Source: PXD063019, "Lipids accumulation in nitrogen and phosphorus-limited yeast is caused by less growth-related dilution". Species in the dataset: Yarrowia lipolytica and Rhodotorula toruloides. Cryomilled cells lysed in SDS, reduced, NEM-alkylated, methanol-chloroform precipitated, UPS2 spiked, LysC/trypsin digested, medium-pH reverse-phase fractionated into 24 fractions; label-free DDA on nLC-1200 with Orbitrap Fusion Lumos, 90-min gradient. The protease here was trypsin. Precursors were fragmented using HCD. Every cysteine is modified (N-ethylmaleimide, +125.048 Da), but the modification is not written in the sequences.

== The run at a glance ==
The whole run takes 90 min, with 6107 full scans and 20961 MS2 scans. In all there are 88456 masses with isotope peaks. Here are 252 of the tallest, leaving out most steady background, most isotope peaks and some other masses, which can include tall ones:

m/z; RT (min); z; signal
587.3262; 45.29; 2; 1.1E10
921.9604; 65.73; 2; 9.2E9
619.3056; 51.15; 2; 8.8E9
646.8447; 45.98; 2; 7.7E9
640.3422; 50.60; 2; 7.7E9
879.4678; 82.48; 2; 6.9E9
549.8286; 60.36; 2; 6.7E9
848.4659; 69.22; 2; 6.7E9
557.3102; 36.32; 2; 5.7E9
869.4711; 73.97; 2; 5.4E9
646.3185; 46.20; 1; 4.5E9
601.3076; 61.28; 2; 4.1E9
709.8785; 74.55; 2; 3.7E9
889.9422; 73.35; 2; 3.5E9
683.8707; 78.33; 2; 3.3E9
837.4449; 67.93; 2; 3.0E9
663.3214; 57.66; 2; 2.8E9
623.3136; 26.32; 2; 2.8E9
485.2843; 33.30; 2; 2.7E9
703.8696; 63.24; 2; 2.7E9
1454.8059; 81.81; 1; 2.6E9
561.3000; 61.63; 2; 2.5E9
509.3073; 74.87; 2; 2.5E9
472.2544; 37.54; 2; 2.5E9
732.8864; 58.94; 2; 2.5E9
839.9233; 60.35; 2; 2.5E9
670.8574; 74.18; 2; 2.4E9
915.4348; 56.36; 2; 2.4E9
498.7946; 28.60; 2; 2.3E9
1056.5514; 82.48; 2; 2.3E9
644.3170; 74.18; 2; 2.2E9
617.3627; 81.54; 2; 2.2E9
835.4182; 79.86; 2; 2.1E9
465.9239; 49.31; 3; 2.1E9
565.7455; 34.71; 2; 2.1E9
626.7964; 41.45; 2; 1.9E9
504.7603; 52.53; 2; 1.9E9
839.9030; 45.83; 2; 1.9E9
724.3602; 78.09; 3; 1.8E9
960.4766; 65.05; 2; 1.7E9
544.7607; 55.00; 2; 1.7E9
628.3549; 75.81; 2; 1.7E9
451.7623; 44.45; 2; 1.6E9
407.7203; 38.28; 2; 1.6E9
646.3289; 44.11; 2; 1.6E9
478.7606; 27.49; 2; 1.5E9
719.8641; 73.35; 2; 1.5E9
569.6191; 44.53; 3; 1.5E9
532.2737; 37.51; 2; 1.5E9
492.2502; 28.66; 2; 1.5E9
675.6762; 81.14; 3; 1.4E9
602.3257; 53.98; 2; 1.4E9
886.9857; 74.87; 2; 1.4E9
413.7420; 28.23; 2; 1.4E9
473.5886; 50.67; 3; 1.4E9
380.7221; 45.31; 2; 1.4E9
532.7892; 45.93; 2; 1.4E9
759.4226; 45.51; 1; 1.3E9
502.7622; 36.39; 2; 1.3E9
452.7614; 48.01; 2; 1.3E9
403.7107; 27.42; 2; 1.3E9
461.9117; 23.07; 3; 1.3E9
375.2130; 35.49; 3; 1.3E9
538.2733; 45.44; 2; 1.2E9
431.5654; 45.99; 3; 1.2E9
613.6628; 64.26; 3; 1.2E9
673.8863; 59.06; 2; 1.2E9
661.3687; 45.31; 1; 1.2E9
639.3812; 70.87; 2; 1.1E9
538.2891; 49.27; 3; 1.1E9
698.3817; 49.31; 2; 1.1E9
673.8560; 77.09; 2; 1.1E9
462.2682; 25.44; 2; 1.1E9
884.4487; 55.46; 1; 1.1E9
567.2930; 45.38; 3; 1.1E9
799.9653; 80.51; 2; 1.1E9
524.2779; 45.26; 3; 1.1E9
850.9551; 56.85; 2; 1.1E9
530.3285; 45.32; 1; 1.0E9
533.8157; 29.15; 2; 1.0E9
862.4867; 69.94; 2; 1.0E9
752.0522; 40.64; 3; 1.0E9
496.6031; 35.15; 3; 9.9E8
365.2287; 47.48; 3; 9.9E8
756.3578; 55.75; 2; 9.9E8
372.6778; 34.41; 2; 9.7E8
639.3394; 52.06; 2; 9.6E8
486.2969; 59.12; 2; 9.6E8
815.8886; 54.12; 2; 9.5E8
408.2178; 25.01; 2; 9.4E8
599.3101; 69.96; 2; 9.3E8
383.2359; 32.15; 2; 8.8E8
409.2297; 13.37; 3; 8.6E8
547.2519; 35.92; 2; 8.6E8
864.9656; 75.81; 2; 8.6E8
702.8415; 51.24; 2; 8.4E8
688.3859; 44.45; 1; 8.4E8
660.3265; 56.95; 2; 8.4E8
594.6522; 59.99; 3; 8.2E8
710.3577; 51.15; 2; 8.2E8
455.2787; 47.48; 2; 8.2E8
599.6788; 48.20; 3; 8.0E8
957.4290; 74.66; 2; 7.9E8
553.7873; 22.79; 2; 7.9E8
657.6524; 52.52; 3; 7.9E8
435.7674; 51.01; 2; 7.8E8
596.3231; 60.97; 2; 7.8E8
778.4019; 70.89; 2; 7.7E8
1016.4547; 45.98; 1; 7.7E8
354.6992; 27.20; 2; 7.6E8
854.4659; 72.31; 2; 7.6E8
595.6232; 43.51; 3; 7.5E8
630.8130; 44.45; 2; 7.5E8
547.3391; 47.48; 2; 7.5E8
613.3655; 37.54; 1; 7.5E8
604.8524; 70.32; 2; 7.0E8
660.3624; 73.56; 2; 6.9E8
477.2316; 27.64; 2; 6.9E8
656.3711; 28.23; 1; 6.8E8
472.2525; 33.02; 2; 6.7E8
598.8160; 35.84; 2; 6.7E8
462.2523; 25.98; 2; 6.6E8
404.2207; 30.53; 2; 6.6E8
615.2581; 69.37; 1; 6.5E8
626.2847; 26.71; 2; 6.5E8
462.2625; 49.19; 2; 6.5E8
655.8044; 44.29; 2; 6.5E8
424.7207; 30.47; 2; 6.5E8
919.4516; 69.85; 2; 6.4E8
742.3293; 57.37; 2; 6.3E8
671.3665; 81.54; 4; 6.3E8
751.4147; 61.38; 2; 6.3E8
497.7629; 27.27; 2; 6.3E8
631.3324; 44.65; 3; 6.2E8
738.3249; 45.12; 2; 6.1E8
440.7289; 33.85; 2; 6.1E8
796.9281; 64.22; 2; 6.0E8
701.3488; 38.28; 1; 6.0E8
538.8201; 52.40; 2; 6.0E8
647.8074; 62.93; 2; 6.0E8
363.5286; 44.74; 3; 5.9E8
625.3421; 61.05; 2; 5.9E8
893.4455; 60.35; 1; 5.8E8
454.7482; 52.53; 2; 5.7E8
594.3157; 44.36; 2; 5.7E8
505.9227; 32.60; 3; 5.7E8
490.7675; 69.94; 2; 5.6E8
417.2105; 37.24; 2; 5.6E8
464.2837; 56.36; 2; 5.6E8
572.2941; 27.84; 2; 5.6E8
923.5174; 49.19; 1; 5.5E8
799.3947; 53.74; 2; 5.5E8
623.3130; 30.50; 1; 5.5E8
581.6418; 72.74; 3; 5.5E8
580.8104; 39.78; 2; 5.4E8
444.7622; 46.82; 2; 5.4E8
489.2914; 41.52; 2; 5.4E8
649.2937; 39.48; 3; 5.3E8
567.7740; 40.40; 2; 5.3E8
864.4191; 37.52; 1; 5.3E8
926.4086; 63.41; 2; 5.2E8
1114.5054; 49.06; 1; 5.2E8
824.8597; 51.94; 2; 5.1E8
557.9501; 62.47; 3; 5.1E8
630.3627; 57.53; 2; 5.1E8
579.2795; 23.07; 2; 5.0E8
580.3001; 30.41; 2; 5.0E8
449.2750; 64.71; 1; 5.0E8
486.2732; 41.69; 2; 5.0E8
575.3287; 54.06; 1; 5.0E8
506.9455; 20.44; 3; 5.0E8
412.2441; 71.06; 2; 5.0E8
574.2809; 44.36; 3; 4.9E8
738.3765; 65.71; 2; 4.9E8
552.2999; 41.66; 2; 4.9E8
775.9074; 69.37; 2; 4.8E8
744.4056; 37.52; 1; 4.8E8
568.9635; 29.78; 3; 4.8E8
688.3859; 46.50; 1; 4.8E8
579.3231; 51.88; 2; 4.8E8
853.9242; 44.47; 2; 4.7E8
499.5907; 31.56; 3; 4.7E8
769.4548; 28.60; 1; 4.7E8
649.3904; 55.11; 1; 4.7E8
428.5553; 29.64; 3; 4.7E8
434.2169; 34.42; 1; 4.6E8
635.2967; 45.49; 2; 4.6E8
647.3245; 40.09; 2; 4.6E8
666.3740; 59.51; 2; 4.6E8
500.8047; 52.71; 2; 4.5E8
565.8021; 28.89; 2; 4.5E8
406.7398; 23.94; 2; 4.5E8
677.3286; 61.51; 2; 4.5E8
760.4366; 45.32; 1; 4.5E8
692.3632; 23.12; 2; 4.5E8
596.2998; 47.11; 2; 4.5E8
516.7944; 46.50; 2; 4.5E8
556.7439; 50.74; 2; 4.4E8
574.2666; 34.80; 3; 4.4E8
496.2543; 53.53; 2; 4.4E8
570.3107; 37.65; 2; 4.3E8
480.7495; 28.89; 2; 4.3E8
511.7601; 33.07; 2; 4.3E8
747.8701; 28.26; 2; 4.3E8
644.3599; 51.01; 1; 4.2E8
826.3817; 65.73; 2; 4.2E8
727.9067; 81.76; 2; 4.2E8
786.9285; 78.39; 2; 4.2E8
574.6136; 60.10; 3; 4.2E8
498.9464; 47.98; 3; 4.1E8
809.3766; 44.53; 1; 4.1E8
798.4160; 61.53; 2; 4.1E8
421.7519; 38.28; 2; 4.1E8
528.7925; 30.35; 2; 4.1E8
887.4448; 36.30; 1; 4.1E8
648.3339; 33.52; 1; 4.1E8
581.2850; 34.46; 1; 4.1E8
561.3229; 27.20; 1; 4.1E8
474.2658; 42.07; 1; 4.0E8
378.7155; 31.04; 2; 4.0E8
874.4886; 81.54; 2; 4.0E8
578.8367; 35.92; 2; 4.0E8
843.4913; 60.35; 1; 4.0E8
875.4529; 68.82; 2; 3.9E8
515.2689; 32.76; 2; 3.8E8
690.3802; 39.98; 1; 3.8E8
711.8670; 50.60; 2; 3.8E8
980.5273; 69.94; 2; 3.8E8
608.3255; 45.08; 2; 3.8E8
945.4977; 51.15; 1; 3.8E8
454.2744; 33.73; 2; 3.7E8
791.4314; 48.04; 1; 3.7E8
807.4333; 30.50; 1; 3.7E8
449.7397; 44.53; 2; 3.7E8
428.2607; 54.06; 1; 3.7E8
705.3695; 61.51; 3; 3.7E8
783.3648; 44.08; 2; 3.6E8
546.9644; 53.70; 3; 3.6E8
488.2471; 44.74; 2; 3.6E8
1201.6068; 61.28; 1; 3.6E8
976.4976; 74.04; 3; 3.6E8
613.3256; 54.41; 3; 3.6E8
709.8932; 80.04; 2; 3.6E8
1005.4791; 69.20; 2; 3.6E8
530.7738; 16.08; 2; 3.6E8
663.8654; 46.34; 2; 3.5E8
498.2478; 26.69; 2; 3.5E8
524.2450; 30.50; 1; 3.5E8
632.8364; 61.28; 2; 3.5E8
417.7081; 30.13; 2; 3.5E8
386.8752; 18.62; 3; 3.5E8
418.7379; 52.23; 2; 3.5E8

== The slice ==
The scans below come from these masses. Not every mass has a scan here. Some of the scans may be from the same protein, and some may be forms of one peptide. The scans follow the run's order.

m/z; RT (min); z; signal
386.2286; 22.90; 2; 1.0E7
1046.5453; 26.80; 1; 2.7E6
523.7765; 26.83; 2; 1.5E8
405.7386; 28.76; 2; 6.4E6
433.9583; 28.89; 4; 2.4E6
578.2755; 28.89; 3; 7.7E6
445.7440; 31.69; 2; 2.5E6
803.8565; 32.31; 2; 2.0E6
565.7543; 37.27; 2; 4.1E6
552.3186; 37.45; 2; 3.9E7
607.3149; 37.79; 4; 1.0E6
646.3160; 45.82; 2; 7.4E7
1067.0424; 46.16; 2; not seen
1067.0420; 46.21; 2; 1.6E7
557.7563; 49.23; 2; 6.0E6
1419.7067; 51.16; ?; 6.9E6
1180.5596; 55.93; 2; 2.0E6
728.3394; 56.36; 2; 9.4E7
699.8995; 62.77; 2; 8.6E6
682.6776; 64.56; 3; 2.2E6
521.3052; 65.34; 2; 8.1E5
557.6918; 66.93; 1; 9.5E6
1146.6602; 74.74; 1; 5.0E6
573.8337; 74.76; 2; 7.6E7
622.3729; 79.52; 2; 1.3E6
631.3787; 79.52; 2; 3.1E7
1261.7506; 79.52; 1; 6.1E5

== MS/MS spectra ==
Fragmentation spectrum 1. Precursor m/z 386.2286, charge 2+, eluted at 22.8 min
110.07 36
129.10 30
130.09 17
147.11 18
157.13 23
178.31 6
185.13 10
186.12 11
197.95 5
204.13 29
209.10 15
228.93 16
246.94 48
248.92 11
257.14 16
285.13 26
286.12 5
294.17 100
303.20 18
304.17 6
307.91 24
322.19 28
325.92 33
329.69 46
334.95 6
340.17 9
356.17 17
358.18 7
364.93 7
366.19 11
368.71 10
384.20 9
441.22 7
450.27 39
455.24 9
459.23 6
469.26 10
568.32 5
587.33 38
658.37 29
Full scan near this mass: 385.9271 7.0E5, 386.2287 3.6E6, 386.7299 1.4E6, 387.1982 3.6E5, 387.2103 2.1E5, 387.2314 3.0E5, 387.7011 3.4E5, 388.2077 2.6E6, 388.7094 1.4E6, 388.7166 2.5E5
Assignments: 147.11 is y1, 204.13 is y2, 303.20 is y3, 450.27 is y4, 587.33 is y5, 294.17 is y5++, 658.37 is y6, 329.69 is y6++, 185.13 is b2, 322.19 is b3, 469.26 is b4, 568.32 is b5, 129.10 is y1-H2O, 130.09 is y1-NH3, 186.12 is y2-H2O, 304.17 is b3-H2O, 157.13 is a2, 209.10 is internal AH, 257.14 is internal HF-CO, 285.13 is internal HF, 356.17 is internal AHF, 384.20 is internal HFV, 441.22 is internal HFVG, 455.24 is internal AHFV, 110.07 is imm H
Possible peptides:
* LAHFVGK (prob. 99%)

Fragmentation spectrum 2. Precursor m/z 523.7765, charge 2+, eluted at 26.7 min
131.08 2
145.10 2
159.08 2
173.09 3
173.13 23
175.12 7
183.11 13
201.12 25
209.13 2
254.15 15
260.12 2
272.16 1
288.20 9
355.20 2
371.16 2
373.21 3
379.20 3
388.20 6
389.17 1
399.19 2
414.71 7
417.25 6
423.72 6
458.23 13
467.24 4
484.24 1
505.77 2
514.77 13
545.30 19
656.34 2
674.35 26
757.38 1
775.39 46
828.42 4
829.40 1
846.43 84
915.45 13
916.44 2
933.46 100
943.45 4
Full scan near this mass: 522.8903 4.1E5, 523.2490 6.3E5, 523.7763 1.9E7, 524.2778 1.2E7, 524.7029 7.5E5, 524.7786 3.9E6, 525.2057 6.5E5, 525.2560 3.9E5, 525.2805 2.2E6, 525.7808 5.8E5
Assignments: 175.12 is y1, 288.20 is y2, 417.25 is y3, 545.30 is y4, 674.35 is y5, 775.39 is y6, 388.20 is y6++, 846.43 is y7, 423.72 is y7++, 933.46 is y8, 467.24 is y8++, 201.12 is b2, 272.16 is b3, 373.21 is b4, 656.34 is y5-H2O, 757.38 is y6-H2O, 379.20 is y6-H2O++, 828.42 is y7-H2O, 829.40 is y7-NH3, 414.71 is y7-H2O++, 915.45 is y8-H2O, 916.44 is y8-NH3, 458.23 is y8-H2O++, 183.11 is b2-H2O, 254.15 is b3-H2O, 355.20 is b4-H2O, 484.24 is b5-H2O, 173.13 is a2, 514.77 is p-H2O++, 131.08 is internal SA-CO, 145.10 is internal AT-CO, 159.08 is internal SA, 173.09 is internal AT, 260.12 is internal SAT, 389.17 is internal SATE
Possible peptides:
* ISATEQEIR (prob. 99%)

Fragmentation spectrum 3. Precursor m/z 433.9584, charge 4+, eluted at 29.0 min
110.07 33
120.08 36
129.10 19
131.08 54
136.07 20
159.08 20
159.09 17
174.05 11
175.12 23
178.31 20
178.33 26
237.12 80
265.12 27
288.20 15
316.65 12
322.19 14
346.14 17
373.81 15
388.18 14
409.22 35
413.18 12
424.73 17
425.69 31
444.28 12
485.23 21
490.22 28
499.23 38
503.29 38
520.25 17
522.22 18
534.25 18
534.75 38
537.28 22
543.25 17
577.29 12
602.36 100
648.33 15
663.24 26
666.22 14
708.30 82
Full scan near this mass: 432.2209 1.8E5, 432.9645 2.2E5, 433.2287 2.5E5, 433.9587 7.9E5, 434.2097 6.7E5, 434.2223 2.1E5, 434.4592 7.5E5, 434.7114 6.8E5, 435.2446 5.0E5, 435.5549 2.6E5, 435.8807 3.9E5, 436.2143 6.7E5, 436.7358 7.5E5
Assignments: 175.12 is y1, 322.19 is y2, 409.22 is y3, 537.28 is y4, 425.69 is b8++, 499.23 is b9++, 534.75 is b10++, 520.25 is b14+++, 388.18 is b7-H2O++, 490.22 is b9-H2O++, 110.07 is imm H, 120.08 is imm F
Possible peptides:
* HTGERPDGFAQQSFR (prob. 99%)

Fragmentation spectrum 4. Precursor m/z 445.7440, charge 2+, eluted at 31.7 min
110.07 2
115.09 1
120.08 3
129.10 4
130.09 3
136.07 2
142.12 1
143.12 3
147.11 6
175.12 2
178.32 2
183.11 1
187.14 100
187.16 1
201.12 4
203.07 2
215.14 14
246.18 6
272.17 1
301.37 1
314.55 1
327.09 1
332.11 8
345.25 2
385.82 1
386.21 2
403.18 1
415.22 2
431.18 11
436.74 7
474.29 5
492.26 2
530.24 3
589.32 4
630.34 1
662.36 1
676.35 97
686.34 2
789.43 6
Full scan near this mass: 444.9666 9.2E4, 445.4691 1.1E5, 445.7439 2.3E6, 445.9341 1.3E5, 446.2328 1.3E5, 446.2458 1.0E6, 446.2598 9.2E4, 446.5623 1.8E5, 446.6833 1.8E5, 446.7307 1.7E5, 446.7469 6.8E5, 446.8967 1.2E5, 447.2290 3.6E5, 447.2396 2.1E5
Assignments: 147.11 is y1, 246.18 is y2, 345.25 is y3, 474.29 is y4, 589.32 is y5, 676.35 is y6, 789.43 is y7, 215.14 is b2, 129.10 is y1-H2O, 130.09 is y1-NH3, 386.21 is y7-H2O++, 187.14 is a2, 436.74 is p-H2O++, 183.11 is internal LS-H2O, 201.12 is internal LS, 203.07 is internal SD, 332.11 is internal SDE, 431.18 is internal SDEV
Possible peptides:
* TLSDEVVK (prob. 99%)

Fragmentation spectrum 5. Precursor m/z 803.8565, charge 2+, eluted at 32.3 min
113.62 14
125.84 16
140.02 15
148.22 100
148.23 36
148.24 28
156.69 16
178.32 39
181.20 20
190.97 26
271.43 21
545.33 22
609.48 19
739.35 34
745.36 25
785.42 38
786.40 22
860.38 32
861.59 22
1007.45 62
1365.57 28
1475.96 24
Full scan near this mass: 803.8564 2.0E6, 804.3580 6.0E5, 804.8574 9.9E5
Assignments: 745.36 is y7, 860.38 is y8, 1007.45 is y9, 1365.57 is y13
Possible peptides:
* AAVDDGAFDSNPNSAR (prob. 90%)

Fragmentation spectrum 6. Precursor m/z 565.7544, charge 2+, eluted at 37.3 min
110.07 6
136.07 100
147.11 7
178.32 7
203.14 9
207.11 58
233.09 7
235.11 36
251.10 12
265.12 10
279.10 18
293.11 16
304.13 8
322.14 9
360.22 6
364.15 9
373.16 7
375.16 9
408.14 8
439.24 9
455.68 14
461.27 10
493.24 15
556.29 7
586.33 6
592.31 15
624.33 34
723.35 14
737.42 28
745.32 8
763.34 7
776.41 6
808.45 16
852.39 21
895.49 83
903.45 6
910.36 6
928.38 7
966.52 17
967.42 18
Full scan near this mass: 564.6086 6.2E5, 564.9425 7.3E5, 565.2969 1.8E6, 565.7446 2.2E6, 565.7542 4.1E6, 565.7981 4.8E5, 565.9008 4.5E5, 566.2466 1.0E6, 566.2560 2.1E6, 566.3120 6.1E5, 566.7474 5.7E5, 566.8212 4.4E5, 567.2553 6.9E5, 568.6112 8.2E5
Assignments: 203.14 is y2, 293.11 is b2, 364.15 is b3, 928.38 is b9, 903.45 is y10-CH4SO, 910.36 is b9-H2O, 265.12 is a2, 136.07 is imm Y
Possible peptides:
* YEAASASTM[Oxidation]IA (prob. 55%)
* something else (prob. 45%)
Likely co-fragmented peptide: YDEMVSQMK, 2+, precursor 565.75. Ions: 147.11 is y1, 279.10 is b2, 408.14 is b3, 493.24 is y4, 592.31 is y5, 723.35 is y6, 852.39 is y7, 967.42 is y8

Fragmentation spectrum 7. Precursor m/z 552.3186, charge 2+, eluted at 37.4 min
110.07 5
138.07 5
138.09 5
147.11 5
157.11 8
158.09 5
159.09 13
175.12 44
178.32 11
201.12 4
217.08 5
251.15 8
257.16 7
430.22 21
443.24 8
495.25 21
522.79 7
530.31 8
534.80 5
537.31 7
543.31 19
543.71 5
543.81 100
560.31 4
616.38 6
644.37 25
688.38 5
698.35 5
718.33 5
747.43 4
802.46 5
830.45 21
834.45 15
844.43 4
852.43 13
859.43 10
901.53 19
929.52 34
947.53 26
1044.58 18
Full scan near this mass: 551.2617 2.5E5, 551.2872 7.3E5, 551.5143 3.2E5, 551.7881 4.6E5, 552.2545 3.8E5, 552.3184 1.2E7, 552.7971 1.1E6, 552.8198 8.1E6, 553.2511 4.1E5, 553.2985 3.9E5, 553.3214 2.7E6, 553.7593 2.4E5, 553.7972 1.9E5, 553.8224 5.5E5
Assignments: 175.12 is y1, 834.45 is y7, 947.53 is y8, 644.37 is b6, 830.45 is b7, 929.52 is b8, 157.11 is y1-H2O, 158.09 is y1-NH3, 257.16 is y2-NH3, 443.24 is y3-NH3, 616.38 is a6, 802.46 is a7, 901.53 is a8, 543.31 is p-H2O++, 543.81 is p-NH3++, 201.12 is internal LS, 159.09 is imm W
Possible peptides:
* RLSSTVWVR (prob. 99%)

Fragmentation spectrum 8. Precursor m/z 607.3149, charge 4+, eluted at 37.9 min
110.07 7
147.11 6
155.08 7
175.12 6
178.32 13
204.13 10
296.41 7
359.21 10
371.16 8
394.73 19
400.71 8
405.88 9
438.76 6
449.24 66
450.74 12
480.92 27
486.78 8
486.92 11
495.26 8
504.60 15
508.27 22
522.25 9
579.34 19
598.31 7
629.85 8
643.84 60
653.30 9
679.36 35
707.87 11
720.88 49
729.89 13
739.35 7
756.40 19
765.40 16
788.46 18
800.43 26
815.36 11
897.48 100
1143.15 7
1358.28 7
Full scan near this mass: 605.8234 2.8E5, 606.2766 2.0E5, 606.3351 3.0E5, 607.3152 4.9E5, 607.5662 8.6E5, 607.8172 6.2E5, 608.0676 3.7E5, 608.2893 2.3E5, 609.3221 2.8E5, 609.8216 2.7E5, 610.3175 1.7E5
Assignments: 147.11 is y1, 204.13 is y2, 800.43 is y8, 400.71 is y8++, 897.48 is y9, 449.24 is y9++, 359.21 is b7++, 788.46 is b8, 394.73 is b8++, 486.78 is b10++, 405.88 is b13+++, 643.84 is b14++, 679.36 is b15++, 729.89 is b16++, 486.92 is b16+++, 765.40 is b17++, 720.88 is b16-H2O++, 756.40 is b17-H2O++, 155.08 is internal GP, 371.16 is internal PSAD, 110.07 is imm H
Possible peptides:
* HRIVGGPAPSADGAATAPPAAEVEGK (prob. 90%)

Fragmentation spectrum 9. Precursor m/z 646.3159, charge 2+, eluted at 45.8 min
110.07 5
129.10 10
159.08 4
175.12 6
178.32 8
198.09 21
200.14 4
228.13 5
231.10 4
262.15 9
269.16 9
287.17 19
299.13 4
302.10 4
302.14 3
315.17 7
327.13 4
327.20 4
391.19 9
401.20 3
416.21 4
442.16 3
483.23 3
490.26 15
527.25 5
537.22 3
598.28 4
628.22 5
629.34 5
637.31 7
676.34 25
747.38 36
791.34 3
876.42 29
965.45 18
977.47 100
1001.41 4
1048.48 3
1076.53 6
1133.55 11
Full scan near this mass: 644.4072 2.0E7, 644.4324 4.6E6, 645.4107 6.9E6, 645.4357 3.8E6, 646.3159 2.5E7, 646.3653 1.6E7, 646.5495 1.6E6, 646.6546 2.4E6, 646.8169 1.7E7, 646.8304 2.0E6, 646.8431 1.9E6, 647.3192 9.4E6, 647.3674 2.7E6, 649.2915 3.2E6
Assignments: 175.12 is y1, 262.15 is y2, 391.19 is y3, 490.26 is y4, 676.34 is y5, 747.38 is y6, 876.42 is y7, 977.47 is y8, 1076.53 is y9, 1133.55 is y10, 159.08 is b2, 315.17 is b4, 416.21 is b5, 198.09 is b3-H2O, 527.25 is b6-H2O, 598.28 is b7-H2O, 287.17 is a4, 637.31 is p-H2O++, 231.10 is internal TE, 302.14 is internal TEA, 401.20 is internal VTEA
Possible peptides:
* GTGVTEAWVESR (prob. 99%)

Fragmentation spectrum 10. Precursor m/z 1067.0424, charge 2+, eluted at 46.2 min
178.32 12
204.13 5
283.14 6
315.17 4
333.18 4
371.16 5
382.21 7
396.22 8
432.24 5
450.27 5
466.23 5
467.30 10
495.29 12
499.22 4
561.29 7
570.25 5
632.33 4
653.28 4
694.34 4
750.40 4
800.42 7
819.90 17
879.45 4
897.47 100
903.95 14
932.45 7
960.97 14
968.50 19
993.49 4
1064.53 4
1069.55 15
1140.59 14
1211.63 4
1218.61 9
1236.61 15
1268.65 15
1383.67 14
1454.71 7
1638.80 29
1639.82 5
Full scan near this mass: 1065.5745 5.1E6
Relative to scan 8, this peptide measures about 293.16 Da lighter. Shared peaks include scan 8's y2, y8 and y9. Moved by the same mass: that scan's b8 to 495.29 (b6 here).
Assignments: 204.13 is y2, 333.18 is y3, 432.24 is y4, 561.29 is y5, 632.33 is y6, 800.42 is y8, 897.47 is y9, 968.50 is y10, 1069.55 is y11, 1140.59 is y12, 1211.63 is y13, 1268.65 is y14, 1383.67 is y15, 1454.71 is y16, 1638.80 is y18, 819.90 is y18++, 903.95 is y20++, 932.45 is y21++, 960.97 is y22++, 495.29 is b6, 1064.53 is b13, 1236.61 is b15, 315.17 is y3-H2O, 879.45 is y9-H2O, 1218.61 is b15-H2O, 467.30 is a6, 283.14 is internal GGPA, 371.16 is internal PSAD, 466.23 is internal PPAAE, 499.22 is internal PSADGA
Possible peptides:
* IVGGPAPSADGAATAPPAAEVEGK (prob. 99%)

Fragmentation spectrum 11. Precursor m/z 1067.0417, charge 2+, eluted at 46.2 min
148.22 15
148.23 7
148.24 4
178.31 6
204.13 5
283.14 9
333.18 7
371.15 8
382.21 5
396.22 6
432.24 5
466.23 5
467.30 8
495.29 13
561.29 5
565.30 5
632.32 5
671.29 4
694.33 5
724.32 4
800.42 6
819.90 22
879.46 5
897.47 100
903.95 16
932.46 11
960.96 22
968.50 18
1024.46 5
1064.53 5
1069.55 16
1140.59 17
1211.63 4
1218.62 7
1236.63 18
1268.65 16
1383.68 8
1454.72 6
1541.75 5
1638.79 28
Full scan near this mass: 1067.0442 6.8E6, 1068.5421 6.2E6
The same precursor as scan 10 and at about the same time. The peaks in common include that scan's y14, y15, y16, y18, y18++, y20++, y21++ and y22++.
Assignments: 204.13 is y2, 333.18 is y3, 432.24 is y4, 561.29 is y5, 632.32 is y6, 800.42 is y8, 897.47 is y9, 968.50 is y10, 1069.55 is y11, 1140.59 is y12, 1211.63 is y13, 1268.65 is y14, 1383.68 is y15, 1454.72 is y16, 1541.75 is y17, 1638.79 is y18, 819.90 is y18++, 903.95 is y20++, 932.46 is y21++, 960.96 is y22++, 495.29 is b6, 1064.53 is b13, 1236.63 is b15, 879.46 is y9-H2O, 1218.62 is b15-H2O, 467.30 is a6, 283.14 is internal GGPA, 371.15 is internal PSAD, 466.23 is internal PPAAE, 565.30 is internal PPAAEV
Possible peptides:
* IVGGPAPSADGAATAPPAAEVEGK (prob. 99%)

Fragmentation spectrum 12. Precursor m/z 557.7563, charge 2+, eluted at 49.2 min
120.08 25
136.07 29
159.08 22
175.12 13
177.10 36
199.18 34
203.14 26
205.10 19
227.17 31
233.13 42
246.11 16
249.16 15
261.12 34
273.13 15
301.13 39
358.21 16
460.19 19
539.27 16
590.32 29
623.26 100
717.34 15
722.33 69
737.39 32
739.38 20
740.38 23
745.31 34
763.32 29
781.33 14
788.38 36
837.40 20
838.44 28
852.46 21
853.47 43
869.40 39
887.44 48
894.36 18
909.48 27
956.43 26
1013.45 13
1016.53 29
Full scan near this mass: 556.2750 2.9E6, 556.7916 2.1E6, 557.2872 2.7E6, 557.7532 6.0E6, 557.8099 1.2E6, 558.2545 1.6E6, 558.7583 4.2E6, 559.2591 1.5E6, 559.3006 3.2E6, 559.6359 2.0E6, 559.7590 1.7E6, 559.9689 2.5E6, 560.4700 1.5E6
Assignments: 203.14 is y2, 781.33 is b8, 763.32 is b8-H2O, 894.36 is b9-H2O, 136.07 is imm Y
Possible peptides:
* YEAASASTMIA (prob. 60%)
* something else (prob. 40%)
Likely co-fragmented peptide: GFATFSQTVR, 2+, precursor 557.29. Ions: 175.12 is y1, 205.10 is b2, 590.32 is y5, 737.39 is y6, 838.44 is y7, 909.48 is y8

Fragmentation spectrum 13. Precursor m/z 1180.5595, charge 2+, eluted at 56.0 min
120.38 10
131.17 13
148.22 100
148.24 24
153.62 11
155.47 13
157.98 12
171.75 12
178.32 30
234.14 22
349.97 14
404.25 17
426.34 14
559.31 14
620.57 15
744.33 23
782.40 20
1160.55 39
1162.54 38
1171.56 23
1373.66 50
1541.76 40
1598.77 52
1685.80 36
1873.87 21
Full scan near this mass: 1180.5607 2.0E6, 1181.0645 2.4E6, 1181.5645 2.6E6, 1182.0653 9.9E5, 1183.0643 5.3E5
Assignments: 234.14 is y2, 404.25 is y4, 782.40 is y7, 1160.55 is y10, 1373.66 is y13, 1541.76 is y15, 1598.77 is y16, 1685.80 is y17, 1873.87 is y19, 744.33 is b9-H2O, 1171.56 is p-H2O++
Possible peptides:
* AGGSTLGMSGPAGGVSYQSYQGISK (prob. 90%)

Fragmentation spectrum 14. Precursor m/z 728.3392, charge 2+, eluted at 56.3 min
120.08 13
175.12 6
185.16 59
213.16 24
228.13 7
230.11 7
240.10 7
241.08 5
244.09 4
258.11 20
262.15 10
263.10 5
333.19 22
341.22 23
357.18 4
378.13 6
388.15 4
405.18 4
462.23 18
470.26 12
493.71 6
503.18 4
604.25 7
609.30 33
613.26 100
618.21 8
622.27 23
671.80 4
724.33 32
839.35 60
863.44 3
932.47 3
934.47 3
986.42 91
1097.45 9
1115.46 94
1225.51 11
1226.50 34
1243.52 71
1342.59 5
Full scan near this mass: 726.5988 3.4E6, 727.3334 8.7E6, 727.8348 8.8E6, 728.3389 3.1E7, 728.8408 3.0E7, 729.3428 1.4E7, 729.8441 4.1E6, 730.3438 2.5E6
Assignments: 175.12 is y1, 262.15 is y2, 333.19 is y3, 462.23 is y4, 609.30 is y5, 724.33 is y6, 839.35 is y7, 986.42 is y8, 493.71 is y8++, 1115.46 is y9, 1243.52 is y10, 622.27 is y10++, 1342.59 is y11, 671.80 is y11++, 213.16 is b2, 341.22 is b3, 470.26 is b4, 1097.45 is y9-H2O, 1225.51 is y10-H2O, 1226.50 is y10-NH3, 613.26 is y10-H2O++, 185.16 is a2, 228.13 is internal VQ, 230.11 is internal QE-CO, 240.10 is internal QE-H2O, 258.11 is internal QE, 263.10 is internal FD, 357.18 is internal VQE, 378.13 is internal FDD, 405.18 is internal QEF, 120.08 is imm F
Possible peptides:
* LVQEFDDFEASR (prob. 99%)

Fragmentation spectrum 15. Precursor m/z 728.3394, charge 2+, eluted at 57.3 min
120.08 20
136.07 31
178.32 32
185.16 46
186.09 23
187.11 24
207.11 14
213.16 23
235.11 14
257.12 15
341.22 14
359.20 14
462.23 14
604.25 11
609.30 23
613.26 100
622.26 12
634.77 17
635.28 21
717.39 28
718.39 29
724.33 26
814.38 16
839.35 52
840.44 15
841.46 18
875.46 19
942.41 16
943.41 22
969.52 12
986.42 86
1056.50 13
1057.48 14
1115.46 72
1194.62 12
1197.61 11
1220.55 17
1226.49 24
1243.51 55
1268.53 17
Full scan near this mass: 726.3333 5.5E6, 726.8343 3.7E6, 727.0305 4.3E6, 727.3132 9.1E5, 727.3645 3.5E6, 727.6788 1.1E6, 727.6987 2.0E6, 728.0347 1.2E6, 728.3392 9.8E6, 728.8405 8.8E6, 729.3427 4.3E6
The same precursor as scan 14. Shared peaks include that scan's y4, y5, y6, y7, y8, y9, y10 and y10++.
Assignments: 462.23 is y4, 609.30 is y5, 724.33 is y6, 839.35 is y7, 986.42 is y8, 1115.46 is y9, 1243.51 is y10, 622.26 is y10++, 213.16 is b2, 341.22 is b3, 1226.49 is y10-NH3, 613.26 is y10-H2O++, 185.16 is a2, 120.08 is imm F
Possible peptides:
* LVQEFDDFEASR (prob. 99%)

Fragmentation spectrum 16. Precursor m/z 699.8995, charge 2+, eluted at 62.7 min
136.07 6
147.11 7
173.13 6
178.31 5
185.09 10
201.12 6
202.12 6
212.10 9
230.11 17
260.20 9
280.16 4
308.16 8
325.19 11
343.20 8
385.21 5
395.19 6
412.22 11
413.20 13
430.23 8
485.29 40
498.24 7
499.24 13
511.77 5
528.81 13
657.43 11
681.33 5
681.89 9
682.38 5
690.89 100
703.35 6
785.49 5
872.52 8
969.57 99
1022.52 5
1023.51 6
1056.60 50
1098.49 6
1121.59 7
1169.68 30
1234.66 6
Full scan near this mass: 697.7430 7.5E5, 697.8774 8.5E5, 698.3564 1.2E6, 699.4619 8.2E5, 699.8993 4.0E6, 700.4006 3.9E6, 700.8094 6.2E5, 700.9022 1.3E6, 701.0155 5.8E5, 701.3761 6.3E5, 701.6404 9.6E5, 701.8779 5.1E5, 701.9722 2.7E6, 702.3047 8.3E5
Assignments: 147.11 is y1, 260.20 is y2, 657.43 is y6, 785.49 is y7, 872.52 is y8, 969.57 is y9, 485.29 is y9++, 1056.60 is y10, 528.81 is y10++, 1169.68 is y11, 230.11 is b2, 343.20 is b3, 430.23 is b4, 212.10 is b2-H2O, 325.19 is b3-H2O, 412.22 is b4-H2O, 413.20 is b4-NH3, 1022.52 is b10-H2O, 1023.51 is b10-NH3, 1121.59 is b11-H2O, 202.12 is a2, 690.89 is p-H2O++, 173.13 is internal LS-CO, 185.09 is internal SP, 201.12 is internal LS, 385.21 is internal LSPS
Possible peptides:
* QTLSPSQLNAVLK (prob. 99%)

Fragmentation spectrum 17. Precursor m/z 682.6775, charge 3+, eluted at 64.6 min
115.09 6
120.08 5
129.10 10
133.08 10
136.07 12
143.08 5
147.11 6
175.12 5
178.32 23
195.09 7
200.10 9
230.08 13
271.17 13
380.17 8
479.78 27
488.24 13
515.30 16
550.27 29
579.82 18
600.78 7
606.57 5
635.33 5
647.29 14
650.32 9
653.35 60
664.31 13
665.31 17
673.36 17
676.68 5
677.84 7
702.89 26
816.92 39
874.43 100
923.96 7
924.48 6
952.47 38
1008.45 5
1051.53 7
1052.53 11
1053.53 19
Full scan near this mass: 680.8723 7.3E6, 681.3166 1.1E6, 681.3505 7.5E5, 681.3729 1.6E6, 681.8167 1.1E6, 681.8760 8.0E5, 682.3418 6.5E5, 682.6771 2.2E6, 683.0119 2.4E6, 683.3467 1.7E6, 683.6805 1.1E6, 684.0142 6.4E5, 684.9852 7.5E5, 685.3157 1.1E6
Assignments: 175.12 is y1, 479.78 is y9++, 515.30 is y10++, 579.82 is y11++, 653.35 is y12++, 702.89 is y13++, 816.92 is y14++, 874.43 is y15++, 923.96 is y16++, 952.47 is y17++, 143.08 is b2, 200.10 is b3, 115.09 is a2, 676.68 is p-H2O+++, 120.08 is imm F
Possible peptides:
* AAGVDCVFEAPPAAPPRPR (prob. 99%)

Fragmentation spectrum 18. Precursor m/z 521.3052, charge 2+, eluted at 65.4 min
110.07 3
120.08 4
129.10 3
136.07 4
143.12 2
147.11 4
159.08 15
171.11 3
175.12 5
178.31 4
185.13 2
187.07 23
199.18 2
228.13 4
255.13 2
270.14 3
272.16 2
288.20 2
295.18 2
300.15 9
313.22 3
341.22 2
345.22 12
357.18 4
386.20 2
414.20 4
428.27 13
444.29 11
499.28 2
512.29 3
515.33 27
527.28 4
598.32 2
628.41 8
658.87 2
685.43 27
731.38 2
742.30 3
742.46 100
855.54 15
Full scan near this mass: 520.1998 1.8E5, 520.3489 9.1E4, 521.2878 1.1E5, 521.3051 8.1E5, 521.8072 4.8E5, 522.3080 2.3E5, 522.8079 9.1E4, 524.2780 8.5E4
Assignments: 175.12 is y1, 288.20 is y2, 345.22 is y3, 444.29 is y4, 515.33 is y5, 628.41 is y6, 685.43 is y7, 742.46 is y8, 855.54 is y9, 428.27 is y9++, 187.07 is b2, 300.15 is b3, 357.18 is b4, 414.20 is b5, 527.28 is b6, 598.32 is b7, 159.08 is a2, 272.16 is a3, 386.20 is a5, 512.29 is p-H2O++, 143.12 is internal LG-CO, 171.11 is internal LG, 185.13 is internal AL, 228.13 is internal LGG, 341.22 is internal LGGL
Possible peptides:
* DALGGLAVGIR (prob. 99%)

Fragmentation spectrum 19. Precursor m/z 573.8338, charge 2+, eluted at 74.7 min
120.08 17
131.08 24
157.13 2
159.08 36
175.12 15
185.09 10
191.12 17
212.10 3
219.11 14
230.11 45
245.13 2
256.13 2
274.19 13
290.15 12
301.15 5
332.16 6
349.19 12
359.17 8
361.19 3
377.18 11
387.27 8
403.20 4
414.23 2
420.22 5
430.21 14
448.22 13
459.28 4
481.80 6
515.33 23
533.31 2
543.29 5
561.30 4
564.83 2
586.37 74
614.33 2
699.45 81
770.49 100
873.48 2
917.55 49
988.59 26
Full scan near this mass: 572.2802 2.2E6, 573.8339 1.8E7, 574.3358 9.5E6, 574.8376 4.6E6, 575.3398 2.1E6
Assignments: 175.12 is y1, 274.19 is y2, 387.27 is y3, 515.33 is y4, 586.37 is y5, 699.45 is y6, 770.49 is y7, 917.55 is y8, 459.28 is y8++, 988.59 is y9, 159.08 is b2, 230.11 is b3, 377.18 is b4, 448.22 is b5, 561.30 is b6, 873.48 is b9, 212.10 is b3-H2O, 359.17 is b4-H2O, 430.21 is b5-H2O, 543.29 is b6-H2O, 614.33 is b7-H2O, 131.08 is a2, 349.19 is a4, 420.22 is a5, 533.31 is a6, 564.83 is p-H2O++, 191.12 is internal AF-CO, 219.11 is internal AF, 290.15 is internal AAF, 361.19 is internal AAFA, 120.08 is imm F
Possible peptides:
* SAAFALAQLVR (prob. 99%)

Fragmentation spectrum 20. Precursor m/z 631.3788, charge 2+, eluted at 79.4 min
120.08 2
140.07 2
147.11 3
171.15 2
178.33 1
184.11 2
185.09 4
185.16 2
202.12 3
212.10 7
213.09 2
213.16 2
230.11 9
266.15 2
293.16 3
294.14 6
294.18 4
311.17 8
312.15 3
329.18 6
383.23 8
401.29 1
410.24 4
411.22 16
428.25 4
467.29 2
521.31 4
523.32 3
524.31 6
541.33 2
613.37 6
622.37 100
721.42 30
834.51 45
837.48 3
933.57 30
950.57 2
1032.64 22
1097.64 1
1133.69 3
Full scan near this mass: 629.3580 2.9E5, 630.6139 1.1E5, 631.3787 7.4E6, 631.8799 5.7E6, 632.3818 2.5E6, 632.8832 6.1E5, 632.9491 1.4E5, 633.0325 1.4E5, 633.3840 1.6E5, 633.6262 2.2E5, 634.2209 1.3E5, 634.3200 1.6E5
Assignments: 147.11 is y1, 294.18 is y2, 521.31 is y4, 721.42 is y6, 834.51 is y7, 933.57 is y8, 467.29 is y8++, 1032.64 is y9, 1133.69 is y10, 230.11 is b2, 329.18 is b3, 428.25 is b4, 541.33 is b5, 212.10 is b2-H2O, 213.09 is b2-NH3, 311.17 is b3-H2O, 312.15 is b3-NH3, 410.24 is b4-H2O, 411.22 is b4-NH3, 523.32 is b5-H2O, 524.31 is b5-NH3, 837.48 is b8-H2O, 950.57 is b9-H2O, 1097.64 is b10-H2O, 202.12 is a2, 622.37 is p-H2O++, 185.16 is internal VL-CO, 213.16 is internal VL, 120.08 is imm F
Possible peptides:
* QTVVLVTNLFK (prob. 99%)

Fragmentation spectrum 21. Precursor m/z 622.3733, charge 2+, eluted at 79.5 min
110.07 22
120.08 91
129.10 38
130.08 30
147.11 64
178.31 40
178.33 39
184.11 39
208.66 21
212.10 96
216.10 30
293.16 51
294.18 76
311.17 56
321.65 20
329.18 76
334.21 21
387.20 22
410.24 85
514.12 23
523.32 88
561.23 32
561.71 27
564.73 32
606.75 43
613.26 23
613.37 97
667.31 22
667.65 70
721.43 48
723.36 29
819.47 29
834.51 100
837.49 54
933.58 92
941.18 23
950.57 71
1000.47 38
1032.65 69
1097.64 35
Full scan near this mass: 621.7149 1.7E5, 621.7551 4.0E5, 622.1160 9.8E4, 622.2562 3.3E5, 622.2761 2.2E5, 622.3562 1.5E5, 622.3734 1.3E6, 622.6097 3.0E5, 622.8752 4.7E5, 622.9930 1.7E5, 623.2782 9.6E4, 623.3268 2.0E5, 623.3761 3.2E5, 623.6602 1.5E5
Compared with scan 20, the neutral mass is about 18.01 Da lighter. The peaks in common include scan 20's y1, y2, y6, y7, y8 and y9. Moved by the same mass: that scan's b2 to 212.10, b3 to 311.17, b4 to 410.24, b5 to 523.32.
Assignments: 147.11 is y1, 294.18 is y2, 721.43 is y6, 834.51 is y7, 933.58 is y8, 1032.65 is y9, 212.10 is b2, 311.17 is b3, 410.24 is b4, 523.32 is b5, 837.49 is b8, 950.57 is b9, 1097.64 is b10, 129.10 is y1-H2O, 130.08 is y1-NH3, 293.16 is b3-H2O, 819.47 is b8-H2O, 184.11 is a2, 613.37 is p-H2O++, 216.10 is internal TN, 329.18 is internal TNL, 120.08 is imm F
Possible peptides:
* QT[Dehydrated]VVLVTNLFK (prob. 90%)

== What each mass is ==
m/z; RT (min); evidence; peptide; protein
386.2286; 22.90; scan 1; LAHFVGK; BY PROTMAP: gi|472586193|gb|EMS23721.1| elongation factor 3 [Rhodosporidium toruloides NP11] gi|647397721|emb|CDR40957.1| RHTO0S05e09714g1_1 [Rhodosporidium toruloides] (A0A0K3CSR9)
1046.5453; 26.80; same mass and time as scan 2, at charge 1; ISATEQEIR; BY PROTMAP: gi|472586193|gb|EMS23721.1| elongation factor 3 [Rhodosporidium toruloides NP11] gi|647397721|emb|CDR40957.1| RHTO0S05e09714g1_1 [Rhodosporidium toruloides] (A0A0K3CSR9)
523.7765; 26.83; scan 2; ISATEQEIR; BY PROTMAP: gi|472586193|gb|EMS23721.1| elongation factor 3 [Rhodosporidium toruloides NP11] gi|647397721|emb|CDR40957.1| RHTO0S05e09714g1_1 [Rhodosporidium toruloides] (A0A0K3CSR9)
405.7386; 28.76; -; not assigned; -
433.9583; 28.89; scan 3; HTGERPDGFAQQSFR; BY PROTMAP: gi|472586193|gb|EMS23721.1| elongation factor 3 [Rhodosporidium toruloides NP11] gi|647397721|emb|CDR40957.1| RHTO0S05e09714g1_1 [Rhodosporidium toruloides] (A0A0K3CSR9)
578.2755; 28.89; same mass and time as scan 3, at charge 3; HTGERPDGFAQQSFR; BY PROTMAP: gi|472586193|gb|EMS23721.1| elongation factor 3 [Rhodosporidium toruloides NP11] gi|647397721|emb|CDR40957.1| RHTO0S05e09714g1_1 [Rhodosporidium toruloides] (A0A0K3CSR9)
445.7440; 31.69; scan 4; TLSDEVVK; BY PROTMAP: gi|472586193|gb|EMS23721.1| elongation factor 3 [Rhodosporidium toruloides NP11] gi|647397721|emb|CDR40957.1| RHTO0S05e09714g1_1 [Rhodosporidium toruloides] (A0A0K3CSR9)
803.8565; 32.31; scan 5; AAVDDGAFDSNPNSAR; BY PROTMAP: gi|472586193|gb|EMS23721.1| elongation factor 3 [Rhodosporidium toruloides NP11] gi|647397721|emb|CDR40957.1| RHTO0S05e09714g1_1 [Rhodosporidium toruloides] (A0A0K3CSR9)
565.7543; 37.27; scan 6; YEAASASTM[Oxidation]IA (uncertain); 40S ribosomal protein S13, variant (A0A061BLG3), if the peptide is right
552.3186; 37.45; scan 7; RLSSTVWVR; BY PROTMAP: gi|472586193|gb|EMS23721.1| elongation factor 3 [Rhodosporidium toruloides NP11] gi|647397721|emb|CDR40957.1| RHTO0S05e09714g1_1 [Rhodosporidium toruloides] (A0A0K3CSR9)
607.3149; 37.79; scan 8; HRIVGGPAPSADGAATAPPAAEVEGK; BY PROTMAP: gi|472581542|gb|EMS19276.1| DDHD domain containing protein [Rhodosporidium toruloides NP11] gi|647397005|emb|CDR39772.1| RHTO0S04e09120g1_1 [Rhodosporidium toruloides] (A0A0K3C754)
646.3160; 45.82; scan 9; GTGVTEAWVESR; BY PROTMAP: gi|342320207|gb|EGU12149.1| putative Microtubule-associated protein [Rhodotorula glutinis ATCC 204091] (A0A0K3CMW8)
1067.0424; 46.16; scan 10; IVGGPAPSADGAATAPPAAEVEGK; BY PROTMAP: gi|472581542|gb|EMS19276.1| DDHD domain containing protein [Rhodosporidium toruloides NP11] gi|647397005|emb|CDR39772.1| RHTO0S04e09120g1_1 [Rhodosporidium toruloides] (A0A0K3C754)
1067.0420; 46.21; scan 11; IVGGPAPSADGAATAPPAAEVEGK; BY PROTMAP: gi|472581542|gb|EMS19276.1| DDHD domain containing protein [Rhodosporidium toruloides NP11] gi|647397005|emb|CDR39772.1| RHTO0S04e09120g1_1 [Rhodosporidium toruloides] (A0A0K3C754)
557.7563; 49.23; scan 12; YEAASASTMIA (uncertain); 40S ribosomal protein S13, variant (A0A061BLG3), if the peptide is right
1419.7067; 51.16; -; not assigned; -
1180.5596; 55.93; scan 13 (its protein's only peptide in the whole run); AGGSTLGMSGPAGGVSYQSYQGISK; SH3 domain-containing protein (A0A2T0AIV9) (rests on one peptide)
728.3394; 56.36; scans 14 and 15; LVQEFDDFEASR; BY PROTMAP: gi|472586193|gb|EMS23721.1| elongation factor 3 [Rhodosporidium toruloides NP11] gi|647397721|emb|CDR40957.1| RHTO0S05e09714g1_1 [Rhodosporidium toruloides] (A0A0K3CSR9)
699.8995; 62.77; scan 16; QTLSPSQLNAVLK; BY PROTMAP: gi|472581542|gb|EMS19276.1| DDHD domain containing protein [Rhodosporidium toruloides NP11] gi|647397005|emb|CDR39772.1| RHTO0S04e09120g1_1 [Rhodosporidium toruloides] (A0A0K3C754)
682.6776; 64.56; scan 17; AAGVDCVFEAPPAAPPRPR; BY PROTMAP: gi|342320207|gb|EGU12149.1| putative Microtubule-associated protein [Rhodotorula glutinis ATCC 204091] (A0A0K3CMW8)
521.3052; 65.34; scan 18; DALGGLAVGIR; BY PROTMAP: gi|472586193|gb|EMS23721.1| elongation factor 3 [Rhodosporidium toruloides NP11] gi|647397721|emb|CDR40957.1| RHTO0S05e09714g1_1 [Rhodosporidium toruloides] (A0A0K3CSR9)
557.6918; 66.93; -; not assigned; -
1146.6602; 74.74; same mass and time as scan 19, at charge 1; SAAFALAQLVR; BY PROTMAP: gi|472586193|gb|EMS23721.1| elongation factor 3 [Rhodosporidium toruloides NP11] gi|647397721|emb|CDR40957.1| RHTO0S05e09714g1_1 [Rhodosporidium toruloides] (A0A0K3CSR9)
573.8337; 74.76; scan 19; SAAFALAQLVR; BY PROTMAP: gi|472586193|gb|EMS23721.1| elongation factor 3 [Rhodosporidium toruloides NP11] gi|647397721|emb|CDR40957.1| RHTO0S05e09714g1_1 [Rhodosporidium toruloides] (A0A0K3CSR9)
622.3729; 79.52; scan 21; QT[Dehydrated]VVLVTNLFK; BY PROTMAP: gi|472586193|gb|EMS23721.1| elongation factor 3 [Rhodosporidium toruloides NP11] gi|647397721|emb|CDR40957.1| RHTO0S05e09714g1_1 [Rhodosporidium toruloides] (A0A0K3CSR9)
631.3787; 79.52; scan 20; QTVVLVTNLFK; BY PROTMAP: gi|472586193|gb|EMS23721.1| elongation factor 3 [Rhodosporidium toruloides NP11] gi|647397721|emb|CDR40957.1| RHTO0S05e09714g1_1 [Rhodosporidium toruloides] (A0A0K3CSR9)
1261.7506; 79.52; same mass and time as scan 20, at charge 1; QTVVLVTNLFK; BY PROTMAP: gi|472586193|gb|EMS23721.1| elongation factor 3 [Rhodosporidium toruloides NP11] gi|647397721|emb|CDR40957.1| RHTO0S05e09714g1_1 [Rhodosporidium toruloides] (A0A0K3CSR9)

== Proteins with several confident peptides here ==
- Scans 1, 2, 3, 4, 5, 7, 14, 15, 18, 19, 20 and 21: 10 peptides of BY PROTMAP: gi|472586193|gb|EMS23721.1| elongation factor 3 [Rhodosporidium toruloides NP11] gi|647397721|emb|CDR40957.1| RHTO0S05e09714g1_1 [Rhodosporidium toruloides] (FGENESH: predicted gene_12.262, A0A0K3CSR9). These scans cover residues 237-245, 273-283, 361-386, 404-410, 533-541, 658-665, 859-870, 938-948 and 985-1000 of its 1117 residues.
- Scans 8, 10, 11 and 16: 3 peptides of BY PROTMAP: gi|472581542|gb|EMS19276.1| DDHD domain containing protein [Rhodosporidium toruloides NP11] gi|647397005|emb|CDR39772.1| RHTO0S04e09120g1_1 [Rhodosporidium toruloides] (FGENESH: predicted gene_1.368, A0A0K3C754). These scans cover residues 80-92 and 425-450 of its 928 residues.
- Scans 9 and 17: 2 peptides of BY PROTMAP: gi|342320207|gb|EGU12149.1| putative Microtubule-associated protein [Rhodotorula glutinis ATCC 204091] (FGENESH: predicted gene_11.157, A0A0K3CMW8). These scans cover residues 418-448 of its 1114 residues.